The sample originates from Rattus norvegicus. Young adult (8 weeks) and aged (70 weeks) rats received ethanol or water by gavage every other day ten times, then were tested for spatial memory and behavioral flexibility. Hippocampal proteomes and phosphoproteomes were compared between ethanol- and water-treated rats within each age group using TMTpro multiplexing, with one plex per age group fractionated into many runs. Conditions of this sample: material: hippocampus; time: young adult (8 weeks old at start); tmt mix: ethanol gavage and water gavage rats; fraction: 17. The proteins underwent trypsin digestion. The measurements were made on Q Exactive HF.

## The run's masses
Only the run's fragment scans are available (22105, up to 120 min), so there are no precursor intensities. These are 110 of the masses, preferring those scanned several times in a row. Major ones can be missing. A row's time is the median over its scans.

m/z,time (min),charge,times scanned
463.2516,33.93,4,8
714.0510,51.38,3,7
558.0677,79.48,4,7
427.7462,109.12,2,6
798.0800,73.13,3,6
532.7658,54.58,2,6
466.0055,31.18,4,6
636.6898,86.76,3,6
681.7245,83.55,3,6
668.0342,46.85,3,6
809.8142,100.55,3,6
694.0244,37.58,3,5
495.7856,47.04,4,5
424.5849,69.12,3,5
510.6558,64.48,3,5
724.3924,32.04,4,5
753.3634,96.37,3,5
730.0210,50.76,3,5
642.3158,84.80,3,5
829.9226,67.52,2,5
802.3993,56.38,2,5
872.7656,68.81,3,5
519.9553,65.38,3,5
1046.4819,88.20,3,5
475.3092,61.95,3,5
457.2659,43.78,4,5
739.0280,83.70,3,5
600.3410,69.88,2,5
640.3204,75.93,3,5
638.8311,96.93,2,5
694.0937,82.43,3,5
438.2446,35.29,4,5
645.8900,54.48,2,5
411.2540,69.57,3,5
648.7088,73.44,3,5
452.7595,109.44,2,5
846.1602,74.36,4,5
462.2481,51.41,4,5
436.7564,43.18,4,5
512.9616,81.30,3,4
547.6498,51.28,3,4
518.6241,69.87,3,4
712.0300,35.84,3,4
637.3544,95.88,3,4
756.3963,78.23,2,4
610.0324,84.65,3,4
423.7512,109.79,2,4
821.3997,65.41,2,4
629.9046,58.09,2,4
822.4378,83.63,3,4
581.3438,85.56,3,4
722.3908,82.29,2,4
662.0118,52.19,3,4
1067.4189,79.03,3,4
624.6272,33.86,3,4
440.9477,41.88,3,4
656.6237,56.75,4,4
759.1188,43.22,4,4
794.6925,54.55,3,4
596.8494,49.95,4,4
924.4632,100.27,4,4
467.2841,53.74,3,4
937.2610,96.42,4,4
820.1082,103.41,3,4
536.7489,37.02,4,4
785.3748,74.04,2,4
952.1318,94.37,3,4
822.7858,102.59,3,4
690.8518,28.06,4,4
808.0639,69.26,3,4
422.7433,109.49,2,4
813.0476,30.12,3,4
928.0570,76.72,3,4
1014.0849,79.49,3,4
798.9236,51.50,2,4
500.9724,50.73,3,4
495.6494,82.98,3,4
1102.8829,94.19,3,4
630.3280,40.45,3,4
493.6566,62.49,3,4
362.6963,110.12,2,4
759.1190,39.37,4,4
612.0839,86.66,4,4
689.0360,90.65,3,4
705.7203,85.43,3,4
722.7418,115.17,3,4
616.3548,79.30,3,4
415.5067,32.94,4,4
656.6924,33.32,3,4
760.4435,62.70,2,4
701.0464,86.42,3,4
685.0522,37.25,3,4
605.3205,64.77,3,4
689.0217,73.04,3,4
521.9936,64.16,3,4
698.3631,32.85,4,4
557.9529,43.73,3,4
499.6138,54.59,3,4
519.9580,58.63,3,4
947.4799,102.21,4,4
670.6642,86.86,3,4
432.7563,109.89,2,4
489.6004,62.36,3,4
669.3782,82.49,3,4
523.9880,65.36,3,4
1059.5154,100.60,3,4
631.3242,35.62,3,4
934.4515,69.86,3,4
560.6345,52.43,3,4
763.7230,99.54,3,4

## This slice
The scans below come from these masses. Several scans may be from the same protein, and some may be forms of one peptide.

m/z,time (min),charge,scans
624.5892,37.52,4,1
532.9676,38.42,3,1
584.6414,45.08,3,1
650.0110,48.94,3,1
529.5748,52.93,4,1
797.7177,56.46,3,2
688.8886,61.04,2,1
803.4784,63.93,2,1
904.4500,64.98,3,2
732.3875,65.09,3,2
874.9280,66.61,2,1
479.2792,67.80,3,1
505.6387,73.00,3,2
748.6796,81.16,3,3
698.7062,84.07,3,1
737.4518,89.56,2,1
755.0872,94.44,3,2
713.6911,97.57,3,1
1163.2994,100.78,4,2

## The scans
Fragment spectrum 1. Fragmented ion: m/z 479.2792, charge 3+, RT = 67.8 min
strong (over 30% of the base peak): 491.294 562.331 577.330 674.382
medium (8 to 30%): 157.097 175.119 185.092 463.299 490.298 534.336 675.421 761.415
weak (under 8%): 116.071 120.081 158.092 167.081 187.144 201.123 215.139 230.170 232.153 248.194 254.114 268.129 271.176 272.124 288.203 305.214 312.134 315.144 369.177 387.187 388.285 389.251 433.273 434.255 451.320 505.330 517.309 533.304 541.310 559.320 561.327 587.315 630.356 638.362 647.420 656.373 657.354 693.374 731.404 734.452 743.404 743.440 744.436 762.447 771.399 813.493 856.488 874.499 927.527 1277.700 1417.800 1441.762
Peak identities: b2 562.331; y6 674.382; y5 577.330; b1 491.294; y7 761.415; b3 675.421; y4 490.298; y1 175.119; a1 463.299; SP-CO internal 157.097; a2 534.336; SP internal 185.092; intact tag 305.214; a3 647.420; b4 762.447; y6-H2O 656.373; y3 389.251; b4-H2O 744.436; y6-NH3 657.354; y5-H2O 559.320; y2-NH3 271.176; y2 288.203; SP-H2O internal 167.081; y1-NH3 158.092; y7-H2O 743.404; a4 734.452; SPS internal 272.124; y8 874.499; LS internal 201.123; TL-CO internal 187.144; TL internal 215.139; SPS-H2O internal 254.114; PSTT internal 387.187; y8-H2O 856.488; y9-H2O 927.527
First choice: [+304.2071]-WALSPSTTLR
How sure: 99%
Protein: Protein-arginine deiminase type-2 (Padi2, P20717)

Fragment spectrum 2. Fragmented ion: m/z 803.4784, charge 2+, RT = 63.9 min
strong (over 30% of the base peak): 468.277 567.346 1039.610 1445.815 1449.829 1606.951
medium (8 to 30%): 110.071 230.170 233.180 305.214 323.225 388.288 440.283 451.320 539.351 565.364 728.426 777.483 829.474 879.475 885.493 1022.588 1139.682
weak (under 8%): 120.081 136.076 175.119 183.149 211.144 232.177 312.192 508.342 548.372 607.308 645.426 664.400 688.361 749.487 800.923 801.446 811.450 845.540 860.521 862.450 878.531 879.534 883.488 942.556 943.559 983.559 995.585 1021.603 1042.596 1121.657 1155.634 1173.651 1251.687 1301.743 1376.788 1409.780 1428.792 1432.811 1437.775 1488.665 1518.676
Peak identities: y6 1039.610; b1 468.277; b2 567.346; y4 829.474; y1 451.320; a1 440.283; intact tag 305.214; y3 728.426; y2 565.364; a2 539.351; b4 777.483; y6-NH3 1022.588; imm(Y) 136.076; a4 749.487; b5 878.531; b7 1155.634; PLT internal 312.192; PL-CO internal 183.149; b5-H2O 860.521; b3 664.400; PL internal 211.144; y5 942.556; y6-H2O 1021.603; y7-NH3 1121.657
First choice: [+304.2071]-YVPLTYNK[+304.2071]
How sure: 99%
Protein: Sodium- and chloride-dependent taurine transporter (Slc6a6, P31643)

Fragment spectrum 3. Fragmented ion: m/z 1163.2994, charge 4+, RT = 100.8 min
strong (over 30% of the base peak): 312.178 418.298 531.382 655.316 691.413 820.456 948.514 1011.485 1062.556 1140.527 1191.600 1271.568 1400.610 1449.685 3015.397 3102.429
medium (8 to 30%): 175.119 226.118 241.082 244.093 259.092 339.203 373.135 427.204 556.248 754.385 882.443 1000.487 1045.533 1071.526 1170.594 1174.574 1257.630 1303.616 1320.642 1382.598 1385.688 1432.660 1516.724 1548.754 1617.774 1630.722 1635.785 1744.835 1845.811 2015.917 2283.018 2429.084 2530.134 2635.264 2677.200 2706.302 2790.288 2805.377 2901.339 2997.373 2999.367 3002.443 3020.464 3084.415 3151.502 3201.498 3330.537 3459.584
Peak identities: y25 3015.397; b7 1191.600; y2 312.178; b5 948.514; b4 820.456; b2 531.382; y26 3102.429; b3 691.413; b6 1062.556; y11 1400.610; b9 1449.685; y5 655.316; y10 1271.568; b1 418.298; y8 1011.485; y9 1140.527; b8 1320.642; y25-H2O 2997.373; b10 1548.754; b11 1635.785; y6 754.385; y7 882.443; y27 3201.498; y22 2677.200; y15 1845.811; y1 175.119; y4 556.248; b7-NH3 1174.574; y23 2790.288; b21 2805.377; b9-NH3 1432.660; EE internal 259.092; b8-NH3 1303.616; y26-H2O 3084.415; PQ internal 226.118; y13 1630.722; b20 2706.302; NE internal 244.093; y21 2530.134; b11-H2O 1617.774; y24-NH3 2901.339; y28 3330.537; b23 3020.464; b6-NH3 1045.533; y3 427.204; y11-H2O 1382.598; y29 3459.584; b24 3151.502; y17 2015.917; PQL internal 339.203; b19 2635.264; b23-H2O 3002.443; NEE internal 373.135; EE-H2O internal 241.082; y20 2429.084
First choice: [+304.2071]-LLC[+57.0215]EQNEEEVSPQLFTFHEAVSQMVEMEEQVVEDHR
How sure: 99%
Protein: Kinesin-like protein KIF2A (Kif2a, Q9WV63)

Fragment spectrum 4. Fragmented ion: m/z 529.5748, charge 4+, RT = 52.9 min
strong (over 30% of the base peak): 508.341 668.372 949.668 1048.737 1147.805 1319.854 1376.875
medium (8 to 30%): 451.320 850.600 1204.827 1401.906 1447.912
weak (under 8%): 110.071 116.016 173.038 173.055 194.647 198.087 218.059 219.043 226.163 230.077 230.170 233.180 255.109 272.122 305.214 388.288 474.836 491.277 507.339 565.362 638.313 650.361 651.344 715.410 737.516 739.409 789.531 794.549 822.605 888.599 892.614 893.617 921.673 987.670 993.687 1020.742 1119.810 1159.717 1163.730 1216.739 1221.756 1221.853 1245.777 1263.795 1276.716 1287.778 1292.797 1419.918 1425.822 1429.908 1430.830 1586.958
Peak identities: b4 1048.737; b3 949.668; y2 508.341; b8 1376.875; y3 668.372; b5 1147.805; b7 1319.854; b2 850.600; y1 451.320; b9 1447.912; b6 1204.827; a9 1419.918; intact tag 305.214; a4 1020.742; b1 737.516; a3 921.673; y3-H2O 650.361; GD internal 173.055; y1 2+ 226.163; a5 1119.810; GDG internal 230.077; VGD internal 272.122; a2 822.605; y3-NH3 651.344; b9-H2O 1429.908; C[+57.0215]G internal 218.059; y4 739.409
First choice: [+304.2071]-K[+304.2071]LVVVGDGAC[+57.0215]GK[+304.2071]
How sure: 99%
Protein: Rho-related GTP-binding protein RhoB (Rhob, P62747)

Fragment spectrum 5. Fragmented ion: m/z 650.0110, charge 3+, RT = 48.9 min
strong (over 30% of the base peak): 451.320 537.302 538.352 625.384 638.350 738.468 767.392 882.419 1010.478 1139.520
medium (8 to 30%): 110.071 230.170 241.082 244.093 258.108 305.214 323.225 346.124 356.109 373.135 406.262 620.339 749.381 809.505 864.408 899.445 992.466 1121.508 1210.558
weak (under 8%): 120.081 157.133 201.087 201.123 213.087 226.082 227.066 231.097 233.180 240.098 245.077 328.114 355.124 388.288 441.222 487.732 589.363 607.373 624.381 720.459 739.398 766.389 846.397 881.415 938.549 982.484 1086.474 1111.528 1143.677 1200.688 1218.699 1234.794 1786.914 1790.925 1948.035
Peak identities: y3 625.384; b4 767.392; b5 882.419; y2 538.352; b3 638.350; b7 1139.520; b2 537.302; y1 451.320; y4 738.468; b6 1010.478; b4-H2O 749.381; b3-H2O 620.339; DQ internal 244.093; b8 1210.558; b5-H2O 864.408; y5 809.505; b1 406.262; TED internal 346.124; EDQ internal 373.135; QE internal 258.108; intact tag 305.214; b6-H2O 992.466; b7-H2O 1121.508; ED internal 245.077; ED-H2O internal 227.066; y3-H2O 607.373; a4 739.398; EDQ-H2O internal 355.124; TED-H2O internal 328.114; a7 1111.528; TE internal 231.097; a6 982.484; y6 938.549; LS internal 201.123; TE-H2O internal 213.087; EA internal 201.087; y4-H2O 720.459; QE-H2O internal 240.098
First choice: [+304.2071]-TMTEDQEALSSK[+304.2071]
How sure: 99%
Protein: GRIP and coiled-coil domain-containing protein 2 (Gcc2, D3ZZL9)

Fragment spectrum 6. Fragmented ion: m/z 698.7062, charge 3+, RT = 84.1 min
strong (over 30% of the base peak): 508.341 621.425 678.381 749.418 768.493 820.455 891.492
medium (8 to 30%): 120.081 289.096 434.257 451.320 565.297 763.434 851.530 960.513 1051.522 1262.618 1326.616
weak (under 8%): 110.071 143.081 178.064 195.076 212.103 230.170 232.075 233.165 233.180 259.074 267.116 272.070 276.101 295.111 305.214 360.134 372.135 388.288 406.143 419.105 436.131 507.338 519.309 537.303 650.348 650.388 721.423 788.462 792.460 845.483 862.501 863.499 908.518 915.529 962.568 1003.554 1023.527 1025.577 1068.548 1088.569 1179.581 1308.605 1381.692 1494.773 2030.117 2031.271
Peak identities: b4 749.418; y2 508.341; b5 820.455; b6 891.492; b3 678.381; y3 621.425; y4 768.493; b2 565.297; y1 451.320; C[+57.0215]Q internal 289.096; b9-CH4SO 1262.618; b9 1326.616; b7 1051.522; b1 434.257; imm(F) 120.081; y5-CH4SO 851.530; b9-H2O 1308.605; M[+15.9949]F-CO internal 267.116; b8 1179.581; a7 1023.527; C[+57.0215]QM[+15.9949] internal 436.131; intact tag 305.214; AC[+57.0215]Q internal 360.134; y5 915.529; QM[+15.9949] internal 276.101; AC[+57.0215] internal 232.075; a3 650.388; a6 863.499; a5 792.460; a4 721.423; M[+15.9949]F internal 295.111; AA internal 143.081; a2 537.303
First choice: [+304.2071]-EMLAAAC[+57.0215]QM[+15.9949]FLGK[+304.2071]
How sure: 99%
Protein: Flotillin-1 (Flot1, Q9Z1E1)

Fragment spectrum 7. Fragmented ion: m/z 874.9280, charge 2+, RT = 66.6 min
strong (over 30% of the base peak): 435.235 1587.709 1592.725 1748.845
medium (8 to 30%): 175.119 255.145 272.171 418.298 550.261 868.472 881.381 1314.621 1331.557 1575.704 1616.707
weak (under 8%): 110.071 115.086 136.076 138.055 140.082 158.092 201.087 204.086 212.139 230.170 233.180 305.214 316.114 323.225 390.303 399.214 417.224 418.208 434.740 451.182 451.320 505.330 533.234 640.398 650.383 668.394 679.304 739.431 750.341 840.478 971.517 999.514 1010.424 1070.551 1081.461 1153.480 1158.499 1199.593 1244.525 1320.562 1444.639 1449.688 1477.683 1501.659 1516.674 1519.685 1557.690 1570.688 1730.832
Peak identities: prec 1748.845; y3 435.235; y11 1331.557; b5 868.472; b9 1314.621; b1 418.298; y2-NH3 255.145; y7 881.381; y1 175.119; y2 272.171; y4 550.261; y10 1244.525; y9 1081.461; b6 999.514; intact tag 305.214; a1 390.303; b4 739.431; b2 505.330; b3 668.394; imm(Y) 136.076; b7 1070.551; y8 1010.424; b8 1199.593; y6 750.341; y3-NH3 418.208; b10 1477.683; a3 640.398; y5 679.304; y1-NH3 158.092; a5 840.478; y3-H2O 417.224; a6 971.517; b3-H2O 650.383; y4-NH3 533.234; AED internal 316.114; a10 1449.688; SYAE internal 451.182
First choice: [+304.2071]-LSYAEMAEDYPR
How sure: 99%
Protein: Chloride channel protein (Clcn6, A6IU39)

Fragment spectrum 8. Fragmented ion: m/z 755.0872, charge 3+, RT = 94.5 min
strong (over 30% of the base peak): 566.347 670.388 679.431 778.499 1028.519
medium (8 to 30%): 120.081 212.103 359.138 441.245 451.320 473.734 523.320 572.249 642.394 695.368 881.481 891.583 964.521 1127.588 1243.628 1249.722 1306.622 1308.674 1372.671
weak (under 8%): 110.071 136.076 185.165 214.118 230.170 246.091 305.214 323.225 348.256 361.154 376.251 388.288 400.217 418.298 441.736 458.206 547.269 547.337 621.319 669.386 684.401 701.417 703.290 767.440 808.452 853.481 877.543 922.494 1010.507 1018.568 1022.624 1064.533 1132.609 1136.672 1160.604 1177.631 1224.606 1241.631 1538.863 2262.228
Peak identities: b3 670.388; b6 1028.519; y4 778.499; y3 679.431; y2 566.347; y1 451.320; b9 1372.671; b5 881.481; b2 523.320; imm(F) 120.081; PNM[+15.9949] internal 359.138; PN internal 212.103; y5 891.583; b9-CH4SO 1308.674; b7 1127.588; PNM[+15.9949]VN internal 572.249; a3 642.394; b6-CH4SO 964.521; intact tag 305.214; b8-CH4SO 1177.631; b1 376.251; b6-H2O 1010.507; NM internal 246.091; b4 767.440; y7 1136.672; a1 348.256; b8-NH3 1224.606; PNM[+15.9949]V internal 458.206; PNM[+15.9949]VNM internal 703.290; NM[+15.9949]V internal 361.154; b8 1241.631; y6 1022.624; VN internal 214.118
First choice: [+304.2071]-AFFPNM[+15.9949]VNMIVLDK[+304.2071]
How sure: 99%
Protein: Protein-arginine deiminase type-2 (Padi2, P20717)

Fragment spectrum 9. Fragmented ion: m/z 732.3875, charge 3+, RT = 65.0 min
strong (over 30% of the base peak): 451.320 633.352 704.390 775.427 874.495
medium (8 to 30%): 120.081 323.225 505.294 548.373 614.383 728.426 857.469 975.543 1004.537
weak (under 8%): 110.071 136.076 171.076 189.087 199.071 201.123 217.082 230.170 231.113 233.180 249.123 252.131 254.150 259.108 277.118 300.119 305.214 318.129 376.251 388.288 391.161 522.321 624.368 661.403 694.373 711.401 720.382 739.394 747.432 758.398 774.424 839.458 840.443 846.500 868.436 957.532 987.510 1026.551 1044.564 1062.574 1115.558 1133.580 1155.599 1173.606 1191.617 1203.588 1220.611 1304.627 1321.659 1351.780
Peak identities: b5 775.427; b4 704.390; y1 451.320; b3 633.352; b6 874.495; y3 728.426; y2 614.383; b7 975.543; imm(F) 120.081; y4 857.469; y5 1004.537; b2 505.294; imm(Y) 136.076; b7-H2O 957.532; b8-H2O 1044.564; b1 376.251; intact tag 305.214; y4-NH3 840.443; b9-H2O 1173.606; y3-NH3 711.401; EF internal 277.118; TS-H2O internal 171.076; b9 1191.617; TSE-H2O internal 300.119; EF-CO internal 249.123; SE internal 217.082; a5 747.432; y5-NH3 987.510; a6 846.500; VT internal 201.123; y4-H2O 839.458; y7 1220.611; y8 1321.659; SE-H2O internal 199.071; TS internal 189.087; y6 1133.580; TSE internal 318.129; y7-NH3 1203.588; FEN internal 391.161; b8 1062.574; y8-NH3 1304.627; b5-NH3 758.398; EF-H2O internal 259.108
First choice: [+304.2071]-AEQAAVTSEFENYK[+304.2071]
How sure: 99%
Protein: GRIP and coiled-coil domain-containing protein 2 (Gcc2, D3ZZL9)

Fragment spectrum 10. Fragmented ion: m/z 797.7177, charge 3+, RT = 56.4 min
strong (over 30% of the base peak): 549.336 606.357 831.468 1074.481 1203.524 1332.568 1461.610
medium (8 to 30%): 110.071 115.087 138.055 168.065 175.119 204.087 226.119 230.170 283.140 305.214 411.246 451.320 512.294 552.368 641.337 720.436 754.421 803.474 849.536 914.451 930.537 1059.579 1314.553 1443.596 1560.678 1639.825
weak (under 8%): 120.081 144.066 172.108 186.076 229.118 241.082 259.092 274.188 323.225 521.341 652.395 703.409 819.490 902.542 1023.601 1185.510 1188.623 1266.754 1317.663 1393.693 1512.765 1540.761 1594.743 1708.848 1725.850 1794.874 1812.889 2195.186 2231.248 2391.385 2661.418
Peak identities: b3 606.357; b5 831.468; y8 1074.481; b2 549.336; y9 1203.524; y11 1461.610; y10 1332.568; y7 914.451; b6 930.537; y5 641.337; y4 512.294; y6 754.421; PQ internal 226.119; b7 1059.579; y12 1560.678; y1 175.119; intact tag 305.214; y11-H2O 1443.596; a5 803.474; GPQ internal 283.140; imm(H) 110.071; y3 411.246; y10-H2O 1314.553; y9-H2O 1185.510; b8 1188.623; a6 902.542; a2 521.341; y2 274.188; EE internal 259.092; b9 1317.663; b4 703.409; VE internal 229.118; EE-H2O internal 241.082; imm(F) 120.081
First choice: [+304.2071]-PFGPQVEEEC[+57.0215]C[+57.0215]LETHVR
How sure: 99%
Protein: Protein-arginine deiminase type-2 (Padi2, P20717)

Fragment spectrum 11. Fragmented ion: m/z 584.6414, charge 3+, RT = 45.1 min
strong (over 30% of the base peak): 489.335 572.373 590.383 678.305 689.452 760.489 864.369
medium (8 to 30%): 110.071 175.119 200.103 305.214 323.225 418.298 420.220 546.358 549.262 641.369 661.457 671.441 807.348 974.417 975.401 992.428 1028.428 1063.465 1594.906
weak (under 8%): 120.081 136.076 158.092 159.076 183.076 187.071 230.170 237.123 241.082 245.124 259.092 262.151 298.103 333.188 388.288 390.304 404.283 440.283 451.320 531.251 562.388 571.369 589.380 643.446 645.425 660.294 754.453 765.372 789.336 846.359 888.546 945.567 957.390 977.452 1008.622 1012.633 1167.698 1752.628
Peak identities: b3 590.383; y8 864.369; b3-H2O 572.373; b4 689.452; y6 678.305; b2 489.335; b5 760.489; y9-NH3 975.401; b4-H2O 671.441; y4 420.220; y9 992.428; y5 549.262; y10 1063.465; b1 418.298; y7 807.348; y9-H2O 974.417; y1 175.119; intact tag 305.214; AQ internal 200.103; a4 661.457; y6-H2O 660.294; y8-H2O 846.359; y3 333.188; y2 262.151; a3 562.388; EE-H2O internal 241.082; GE internal 187.071; a1 390.304; SA internal 159.076; y7-H2O 789.336; y2-NH3 245.124; y1-NH3 158.092; y5-H2O 531.251; EE internal 259.092; b7 945.567; b6 888.546
First choice: [+304.2071]-LATVAQGEEESASR
How sure: 99%
Protein: GRIP and coiled-coil domain-containing protein 2 (Gcc2, D3ZZL9)

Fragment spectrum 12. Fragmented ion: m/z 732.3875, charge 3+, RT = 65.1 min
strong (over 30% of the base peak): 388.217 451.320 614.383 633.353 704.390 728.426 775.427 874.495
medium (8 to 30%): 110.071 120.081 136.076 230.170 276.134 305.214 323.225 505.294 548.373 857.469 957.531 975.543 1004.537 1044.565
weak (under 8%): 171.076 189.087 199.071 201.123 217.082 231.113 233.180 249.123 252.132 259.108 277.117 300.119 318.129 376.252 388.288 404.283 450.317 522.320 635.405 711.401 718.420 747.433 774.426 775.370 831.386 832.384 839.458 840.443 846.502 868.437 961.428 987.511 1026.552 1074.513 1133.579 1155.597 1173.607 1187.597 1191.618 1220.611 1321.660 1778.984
Same precursor as scan 9 and at about the same time. Recurring here: that scan's y1, y2, y3, y4, y5, y6, y7 and y8.
Peak identities: b5 775.427; b4 704.390; y1 451.320; b6 874.495; b3 633.353; y3 728.426; y2 614.383; imm(F) 120.081; b7 975.543; y4 857.469; y5 1004.537; b2 505.294; imm(Y) 136.076; intact tag 305.214; b7-H2O 957.531; b8-H2O 1044.565; b9-H2O 1173.607; EF internal 277.117; b1 376.252; b9 1191.618; y3-NH3 711.401; y4-NH3 840.443; TS-H2O internal 171.076; TSE-H2O internal 300.119; y5-NH3 987.511; EF-CO internal 249.123; SE internal 217.082; y4-H2O 839.458; a5 747.433; a6 846.502; y7 1220.611; VT internal 201.123; EF-H2O internal 259.108; y6 1133.579; y8 1321.660; SE-H2O internal 199.071; TS internal 189.087; TSE internal 318.129
First choice: [+304.2071]-AEQAAVTSEFENYK[+304.2071]
How sure: 99%
Protein: GRIP and coiled-coil domain-containing protein 2 (Gcc2, D3ZZL9)

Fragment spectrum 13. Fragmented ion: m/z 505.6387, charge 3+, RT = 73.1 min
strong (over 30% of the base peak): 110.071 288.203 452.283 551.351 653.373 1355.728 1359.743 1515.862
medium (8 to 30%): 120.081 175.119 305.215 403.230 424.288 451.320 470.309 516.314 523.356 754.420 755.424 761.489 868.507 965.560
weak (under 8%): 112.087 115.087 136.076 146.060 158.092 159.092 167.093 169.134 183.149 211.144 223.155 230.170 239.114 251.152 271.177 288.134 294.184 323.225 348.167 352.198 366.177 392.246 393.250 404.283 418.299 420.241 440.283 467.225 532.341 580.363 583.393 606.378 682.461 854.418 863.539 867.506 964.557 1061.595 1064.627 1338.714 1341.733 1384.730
Peak identities: b2 551.351; y2 288.203; b1 452.283; imm(H) 110.071; y5 653.373; imm(F) 120.081; y1 175.119; y4 516.314; y6 754.420; intact tag 305.215; a1 424.288; b4 761.489; a2 523.356; y3 403.230; y8 964.557; PL-CO internal 183.149; TH internal 239.114; y7 867.506; HLD internal 366.177; HL internal 251.152; PL internal 211.144; y2-NH3 271.177; THLD internal 467.225; y1-NH3 158.092; HL-CO internal 223.155; LTH internal 352.198; imm(R-NH3) 112.087
First choice: [+304.2071]-FVPLTHLDLR
How sure: 99%
Protein: SLIT and NTRK-like family, member 5 (Slitrk5, M0R9U3)

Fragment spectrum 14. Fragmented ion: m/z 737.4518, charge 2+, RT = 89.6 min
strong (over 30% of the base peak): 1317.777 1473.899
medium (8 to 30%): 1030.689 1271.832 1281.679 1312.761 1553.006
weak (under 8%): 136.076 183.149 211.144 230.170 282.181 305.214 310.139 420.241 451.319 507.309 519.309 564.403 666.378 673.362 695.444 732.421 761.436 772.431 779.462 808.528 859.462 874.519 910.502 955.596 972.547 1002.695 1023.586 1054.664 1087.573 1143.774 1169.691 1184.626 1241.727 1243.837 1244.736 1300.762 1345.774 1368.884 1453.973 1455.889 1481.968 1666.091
Peak identities: prec 1473.899; b4 779.462; b5 910.502; b1 420.241; y1 451.319; b6 1023.586; y3 695.444; b3 666.378; y2 564.403; y5 955.596; y6 1054.664; y4 808.528; b2 519.309; intact tag 305.214
First choice: [+304.2071]-DVFLMLK[+304.2071]
How sure: 90%
Protein: Kinesin-like protein KIF2A (Kif2a, Q9WV63)

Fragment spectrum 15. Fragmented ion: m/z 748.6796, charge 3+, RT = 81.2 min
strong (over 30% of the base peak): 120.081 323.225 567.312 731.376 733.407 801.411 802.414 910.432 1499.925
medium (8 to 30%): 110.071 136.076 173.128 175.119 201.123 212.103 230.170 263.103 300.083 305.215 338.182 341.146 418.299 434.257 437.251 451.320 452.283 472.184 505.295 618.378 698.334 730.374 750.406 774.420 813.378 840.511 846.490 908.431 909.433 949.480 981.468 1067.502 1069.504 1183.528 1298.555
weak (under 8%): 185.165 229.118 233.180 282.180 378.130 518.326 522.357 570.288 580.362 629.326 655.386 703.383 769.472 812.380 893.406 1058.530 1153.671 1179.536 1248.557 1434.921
Peak identities: imm(F) 120.081; b2 567.312; b4 801.411; imm(Y) 136.076; b3 730.374; y1 175.119; y7 908.431; PNE internal 341.146; y2 338.182; intact tag 305.215; b1 452.283; y3 437.251; PNEM internal 472.184; FDD internal 378.130
First choice: [+304.2071]-FDYAFDDSAPNEMVYR
How sure: 99%
Protein: Kinesin-like protein KIF2A (Kif2a, Q9WV63)

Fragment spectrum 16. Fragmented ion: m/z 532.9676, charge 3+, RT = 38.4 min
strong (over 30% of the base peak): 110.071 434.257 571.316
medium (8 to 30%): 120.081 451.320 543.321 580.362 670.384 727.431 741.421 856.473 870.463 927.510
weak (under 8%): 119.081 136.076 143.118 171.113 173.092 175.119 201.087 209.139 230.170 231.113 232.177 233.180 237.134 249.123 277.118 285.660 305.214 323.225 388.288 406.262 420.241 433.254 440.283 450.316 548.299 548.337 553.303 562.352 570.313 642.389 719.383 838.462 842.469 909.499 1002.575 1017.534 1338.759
Peak identities: b2 571.316; imm(H) 110.071; b1 434.257; y1 451.320; a2 543.321; y3 727.431; y2 580.362; b4 741.421; b3 670.384; b5 870.463; y5 927.510; imm(F) 120.081; y4 856.473; intact tag 305.214; a3 642.389; y2-H2O 562.352; y4-H2O 838.462; EF-CO internal 249.123; a5 842.469; AE internal 201.087; VA internal 171.113; a1 406.262; b2-H2O 553.303; EF internal 277.118; AE-CO internal 173.092; b6 1017.534; HV-CO internal 209.139; HV internal 237.134; VA-CO internal 143.118; y5-H2O 909.499
First choice: [+304.2071]-EHVAEFEK[+304.2071]
How sure: 99%
Protein: GRIP and coiled-coil domain-containing protein 2 (Gcc2, D3ZZL9)

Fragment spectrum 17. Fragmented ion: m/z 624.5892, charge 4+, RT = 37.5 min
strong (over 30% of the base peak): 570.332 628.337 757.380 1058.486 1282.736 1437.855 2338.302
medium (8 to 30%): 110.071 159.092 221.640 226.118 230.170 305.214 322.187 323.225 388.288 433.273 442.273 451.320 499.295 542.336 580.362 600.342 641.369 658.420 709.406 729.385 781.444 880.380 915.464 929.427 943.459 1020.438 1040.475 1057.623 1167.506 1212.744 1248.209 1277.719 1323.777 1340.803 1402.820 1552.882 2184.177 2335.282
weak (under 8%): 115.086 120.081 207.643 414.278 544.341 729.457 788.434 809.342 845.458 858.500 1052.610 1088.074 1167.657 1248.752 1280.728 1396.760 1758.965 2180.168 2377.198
Peak identities: y7 1437.855; b6 1058.486; b4 757.380; b3 628.337; y5 1212.744; imm(H) 110.071; imm(W) 159.092; b1 442.273; y2 580.362; PQK[+304.2071] internal 658.420; y1 451.320; intact tag 305.214; b2 499.295; y3 709.406; b6-H2O 1040.475; a4 729.385; a3 600.342; y8 1552.882; b5 943.459; y6 1340.803; a5 915.464; PQ internal 226.118; y6-NH3 1323.777; b1 2+ 221.640; PQK[+304.2071]A internal 729.457; a1 414.278; PQK[+304.2071]AE internal 858.500
First choice: [+304.2071]-HGEEWDPQK[+304.2071]AEEK[+304.2071]
How sure: 99%
Protein: Sperm-associated antigen 7 (Spag7, A6HG90)
Further peaks fit a co-eluting peptide: [+304.2071]-QHAFGM[+15.9949]AENEDFR, 3+, precursor 624.63. Ions: y2 322.187; b2 570.332; b3 641.369; b4 788.434; y6 809.342; b5 845.458; y7 880.380

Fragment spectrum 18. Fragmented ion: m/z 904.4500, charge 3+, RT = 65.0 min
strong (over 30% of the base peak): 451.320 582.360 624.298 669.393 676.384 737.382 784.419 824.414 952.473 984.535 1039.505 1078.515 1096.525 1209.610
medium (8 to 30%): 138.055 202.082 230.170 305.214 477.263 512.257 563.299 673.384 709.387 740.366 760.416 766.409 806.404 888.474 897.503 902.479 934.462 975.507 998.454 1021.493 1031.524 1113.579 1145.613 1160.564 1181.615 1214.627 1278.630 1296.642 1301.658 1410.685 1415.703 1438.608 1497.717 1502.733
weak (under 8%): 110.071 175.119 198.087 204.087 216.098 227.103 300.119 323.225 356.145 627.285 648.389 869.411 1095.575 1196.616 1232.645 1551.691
Peak identities: y4 784.419; y1 451.320; b4 737.382; y3 669.393; b8 1096.525; b5 824.414; y6 984.535; b9 1209.610; b3 624.298; b6 952.473; b7 1039.505; y2 582.360; b8-H2O 1078.515; y5 897.503; b6-H2O 934.462; b5-H2O 806.404; b10 1296.642; y7 1113.579; y8 1214.627; b7-H2O 1021.493; a4 709.387; b12 1497.717; b9-CH4SO 1145.613; b2 477.263; b6-CH4SO 888.474; a9 1181.615; y9 1301.658; b11 1410.685; b10-H2O 1278.630; SN internal 202.082; b4-CH4SO 673.384; b7-CH4SO 975.507; y4-H2O 766.409; b5-CH4SO 760.416; y11 1502.733; intact tag 305.214; y10 1415.703; SQ internal 216.098; y7-H2O 1095.575; b10-CH4SO 1232.645; SQ-H2O internal 198.087; y8-H2O 1196.616
First choice: [+304.2071]-GDM[+15.9949]ISQSGLSNSTESLDSMK[+304.2071]
How sure: 99%
Protein: Disks large-associated protein 1 (Dlgap1, P97836)

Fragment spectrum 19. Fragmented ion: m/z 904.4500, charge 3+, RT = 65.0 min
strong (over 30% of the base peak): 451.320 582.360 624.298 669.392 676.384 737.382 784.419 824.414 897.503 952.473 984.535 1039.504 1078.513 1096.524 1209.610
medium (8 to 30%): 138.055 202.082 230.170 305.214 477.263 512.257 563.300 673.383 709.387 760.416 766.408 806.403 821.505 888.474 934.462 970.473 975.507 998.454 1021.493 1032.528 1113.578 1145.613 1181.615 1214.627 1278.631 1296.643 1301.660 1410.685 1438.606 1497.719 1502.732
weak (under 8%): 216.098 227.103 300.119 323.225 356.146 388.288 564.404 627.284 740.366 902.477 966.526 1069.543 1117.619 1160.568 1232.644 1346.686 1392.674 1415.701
Same precursor as scan 18 and at about the same time. The peaks in common include that scan's y4, y5, y6, y7, y8, y9, y10 and y11.
Peak identities: y4 784.419; y1 451.320; b4 737.382; y3 669.392; b8 1096.524; b3 624.298; y6 984.535; b9 1209.610; b5 824.414; b6 952.473; y2 582.360; b7 1039.504; b8-H2O 1078.513; y5 897.503; b5-H2O 806.403; b6-H2O 934.462; y7 1113.578; y8 1214.627; b10 1296.643; b7-H2O 1021.493; a4 709.387; b8-CH4SO 1032.528; b2 477.263; b9-CH4SO 1145.613; b6-CH4SO 888.474; b12 1497.719; b4-CH4SO 673.383; b11 1410.685; y9 1301.660; a9 1181.615; b10-H2O 1278.631; b5-CH4SO 760.416; SN internal 202.082; intact tag 305.214; y4-H2O 766.408; b7-CH4SO 975.507; y11 1502.732; SQ internal 216.098; y6-H2O 966.526; y10 1415.701; b11-H2O 1392.674; b11-CH4SO 1346.686; b10-CH4SO 1232.644
First choice: [+304.2071]-GDM[+15.9949]ISQSGLSNSTESLDSMK[+304.2071]
How sure: 99%
Protein: Disks large-associated protein 1 (Dlgap1, P97836)

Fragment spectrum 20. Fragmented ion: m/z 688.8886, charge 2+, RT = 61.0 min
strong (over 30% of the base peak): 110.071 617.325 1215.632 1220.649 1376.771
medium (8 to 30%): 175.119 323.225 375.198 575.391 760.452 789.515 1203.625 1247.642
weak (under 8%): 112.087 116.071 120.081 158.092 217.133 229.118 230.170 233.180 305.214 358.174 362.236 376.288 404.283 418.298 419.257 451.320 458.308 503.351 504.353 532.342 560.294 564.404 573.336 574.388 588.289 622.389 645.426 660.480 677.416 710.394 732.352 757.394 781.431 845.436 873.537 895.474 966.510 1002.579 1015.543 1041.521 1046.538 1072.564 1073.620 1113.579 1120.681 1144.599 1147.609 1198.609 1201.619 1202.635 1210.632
Peak identities: prec 1376.771; y5 617.325; b5 760.452; y1 175.119; y3 375.198; b3 532.342; b7 1002.579; intact tag 305.214; b4 645.426; b6 873.537; y1-NH3 158.092; y6 732.352; y9 1015.543; y7 845.436; b2 419.257; y3-NH3 358.174; b8 1073.620; imm(R-NH3) 112.087; b1 362.236
First choice: [+304.2071]-GGIIDLEAER
How sure: 99%
Protein: Ring finger protein 25 (Rnf25, A0ABK0LA20)

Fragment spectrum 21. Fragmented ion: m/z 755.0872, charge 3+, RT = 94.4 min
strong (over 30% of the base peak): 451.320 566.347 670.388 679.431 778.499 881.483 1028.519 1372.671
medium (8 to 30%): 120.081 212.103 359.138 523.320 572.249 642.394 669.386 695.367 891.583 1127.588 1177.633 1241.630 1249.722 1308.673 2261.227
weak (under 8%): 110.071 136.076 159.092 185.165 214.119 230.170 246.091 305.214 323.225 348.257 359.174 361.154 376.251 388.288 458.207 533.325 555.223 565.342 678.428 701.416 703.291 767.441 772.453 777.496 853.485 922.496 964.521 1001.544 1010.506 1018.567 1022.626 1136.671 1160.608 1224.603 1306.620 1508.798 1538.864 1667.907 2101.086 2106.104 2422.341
The same precursor as scan 8 and at about the same time. Shared peaks include that scan's b9, y1, y2, y3, y4, y5, y6 and y7.
Peak identities: b3 670.388; b6 1028.519; b9 1372.671; y4 778.499; y3 679.431; y2 566.347; b5 881.483; y1 451.320; b7 1127.588; b2 523.320; imm(F) 120.081; b8 1241.630; y5 891.583; PNM[+15.9949]VN internal 572.249; PNM[+15.9949] internal 359.138; PN internal 212.103; b9-CH4SO 1308.673; a3 642.394; b8-CH4SO 1177.633; b6-CH4SO 964.521; y7 1136.671; intact tag 305.214; b1 376.251; PNM[+15.9949]V internal 458.207; b6-H2O 1010.506; a1 348.257; b8-NH3 1224.603; y6 1022.626; NM internal 246.091; b4 767.441; PNM[+15.9949]VNM internal 703.291; VN internal 214.119; FPN internal 359.174; NM[+15.9949]V internal 361.154; a5 853.485
First choice: [+304.2071]-AFFPNM[+15.9949]VNMIVLDK[+304.2071]
How sure: 99%
Protein: Protein-arginine deiminase type-2 (Padi2, P20717)

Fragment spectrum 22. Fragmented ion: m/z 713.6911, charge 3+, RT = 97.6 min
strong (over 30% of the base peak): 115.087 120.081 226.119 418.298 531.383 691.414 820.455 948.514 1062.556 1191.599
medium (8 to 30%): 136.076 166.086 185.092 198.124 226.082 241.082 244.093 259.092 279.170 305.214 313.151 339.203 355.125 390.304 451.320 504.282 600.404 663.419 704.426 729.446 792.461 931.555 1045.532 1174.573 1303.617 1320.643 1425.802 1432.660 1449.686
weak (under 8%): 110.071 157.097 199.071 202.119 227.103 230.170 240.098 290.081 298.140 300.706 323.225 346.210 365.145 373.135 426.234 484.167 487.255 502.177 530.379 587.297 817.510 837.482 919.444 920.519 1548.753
Against scan 3, the neutral mass is about 2511.12 Da lighter. The peaks in common include that scan's b3, b4, b5, b6, b7, b8, b9 and b10. Moved by the same mass: scan 3's y22 to 166.086 (y1 here), y23 to 279.170 (y2 here), y25 to 504.282 (y4 here).
Peak identities: b2 531.383; PQ internal 226.119; b4 820.455; b3 691.414; b7 1191.599; b1 418.298; b5 948.514; imm(F) 120.081; b6 1062.556; y1 166.086; y2 279.170; y4 504.282; b9 1449.686; PQL internal 339.203; SPQ internal 313.151; NE internal 244.093; b9-NH3 1432.660; b8 1320.643; EE internal 259.092; b7-NH3 1174.573; PQ-CO internal 198.124; b8-NH3 1303.617; a4 792.461; a3 663.419; EE-H2O internal 241.082; intact tag 305.214; a1 390.304; b6-NH3 1045.532; NE-H2O internal 226.082; NEE-H2O internal 355.125; SP internal 185.092; C[+57.0215]E internal 290.081; y4-NH3 487.255; a5 920.519; b10 1548.753; NEEE internal 502.177; NEE internal 373.135; SPQL internal 426.234; SP-CO internal 157.097
First choice: [+304.2071]-LLC[+57.0215]EQNEEEVSPQLF
How sure: 99%
Protein: Kinesin-like protein KIF2A (Kif2a, Q9WV63)

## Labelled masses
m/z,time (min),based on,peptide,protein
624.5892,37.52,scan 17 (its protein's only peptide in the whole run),[+304.2071]-HGEEWDPQK[+304.2071]AEEK[+304.2071],Spag7 (rests on one peptide)
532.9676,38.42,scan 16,[+304.2071]-EHVAEFEK[+304.2071],Gcc2
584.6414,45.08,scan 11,[+304.2071]-LATVAQGEEESASR,Gcc2
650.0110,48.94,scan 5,[+304.2071]-TMTEDQEALSSK[+304.2071],Gcc2
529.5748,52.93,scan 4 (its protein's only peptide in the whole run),[+304.2071]-K[+304.2071]LVVVGDGAC[+57.0215]GK[+304.2071],Rhob (rests on one peptide)
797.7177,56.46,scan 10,[+304.2071]-PFGPQVEEEC[+57.0215]C[+57.0215]LETHVR,Padi2
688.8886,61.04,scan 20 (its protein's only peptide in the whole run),[+304.2071]-GGIIDLEAER,Rnf25 (rests on one peptide)
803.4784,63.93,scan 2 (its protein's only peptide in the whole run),[+304.2071]-YVPLTYNK[+304.2071],Slc6a6 (rests on one peptide)
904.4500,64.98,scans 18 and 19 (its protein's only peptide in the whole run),[+304.2071]-GDM[+15.9949]ISQSGLSNSTESLDSMK[+304.2071],Dlgap1 (rests on one peptide)
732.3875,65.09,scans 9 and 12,[+304.2071]-AEQAAVTSEFENYK[+304.2071],Gcc2
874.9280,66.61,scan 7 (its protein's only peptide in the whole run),[+304.2071]-LSYAEMAEDYPR,Clcn6 (rests on one peptide)
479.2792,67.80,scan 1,[+304.2071]-WALSPSTTLR,Padi2
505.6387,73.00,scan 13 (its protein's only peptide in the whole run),[+304.2071]-FVPLTHLDLR,Slitrk5 (rests on one peptide)
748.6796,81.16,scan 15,[+304.2071]-FDYAFDDSAPNEMVYR,Kif2a
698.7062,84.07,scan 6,[+304.2071]-EMLAAAC[+57.0215]QM[+15.9949]FLGK[+304.2071],Flot1
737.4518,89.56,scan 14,[+304.2071]-DVFLMLK[+304.2071],Kif2a
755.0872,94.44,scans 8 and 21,[+304.2071]-AFFPNM[+15.9949]VNMIVLDK[+304.2071],Padi2
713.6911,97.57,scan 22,[+304.2071]-LLC[+57.0215]EQNEEEVSPQLF,Kif2a
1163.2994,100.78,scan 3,[+304.2071]-LLC[+57.0215]EQNEEEVSPQLFTFHEAVSQMVEMEEQVVEDHR,Kif2a

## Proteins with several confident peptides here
- Scans 1, 8, 10 and 21: 3 peptides of Protein-arginine deiminase type-2 (Padi2, P20717). These scans cover residues 69-78, 583-596 and 603-619 of its 665 residues.
- Scans 3, 14, 15 and 22: 4 peptides of Kinesin-like protein KIF2A (Kif2a, Q9WV63). These scans cover residues 275-290, 344-350 and 593-628 of its 705 residues.
- Scans 5, 9, 11, 12 and 16: 4 peptides of GRIP and coiled-coil domain-containing protein 2 (Gcc2, D3ZZL9). These scans cover residues 666-677, 712-719, 1302-1315 and 1651-1664 of its 1679 residues.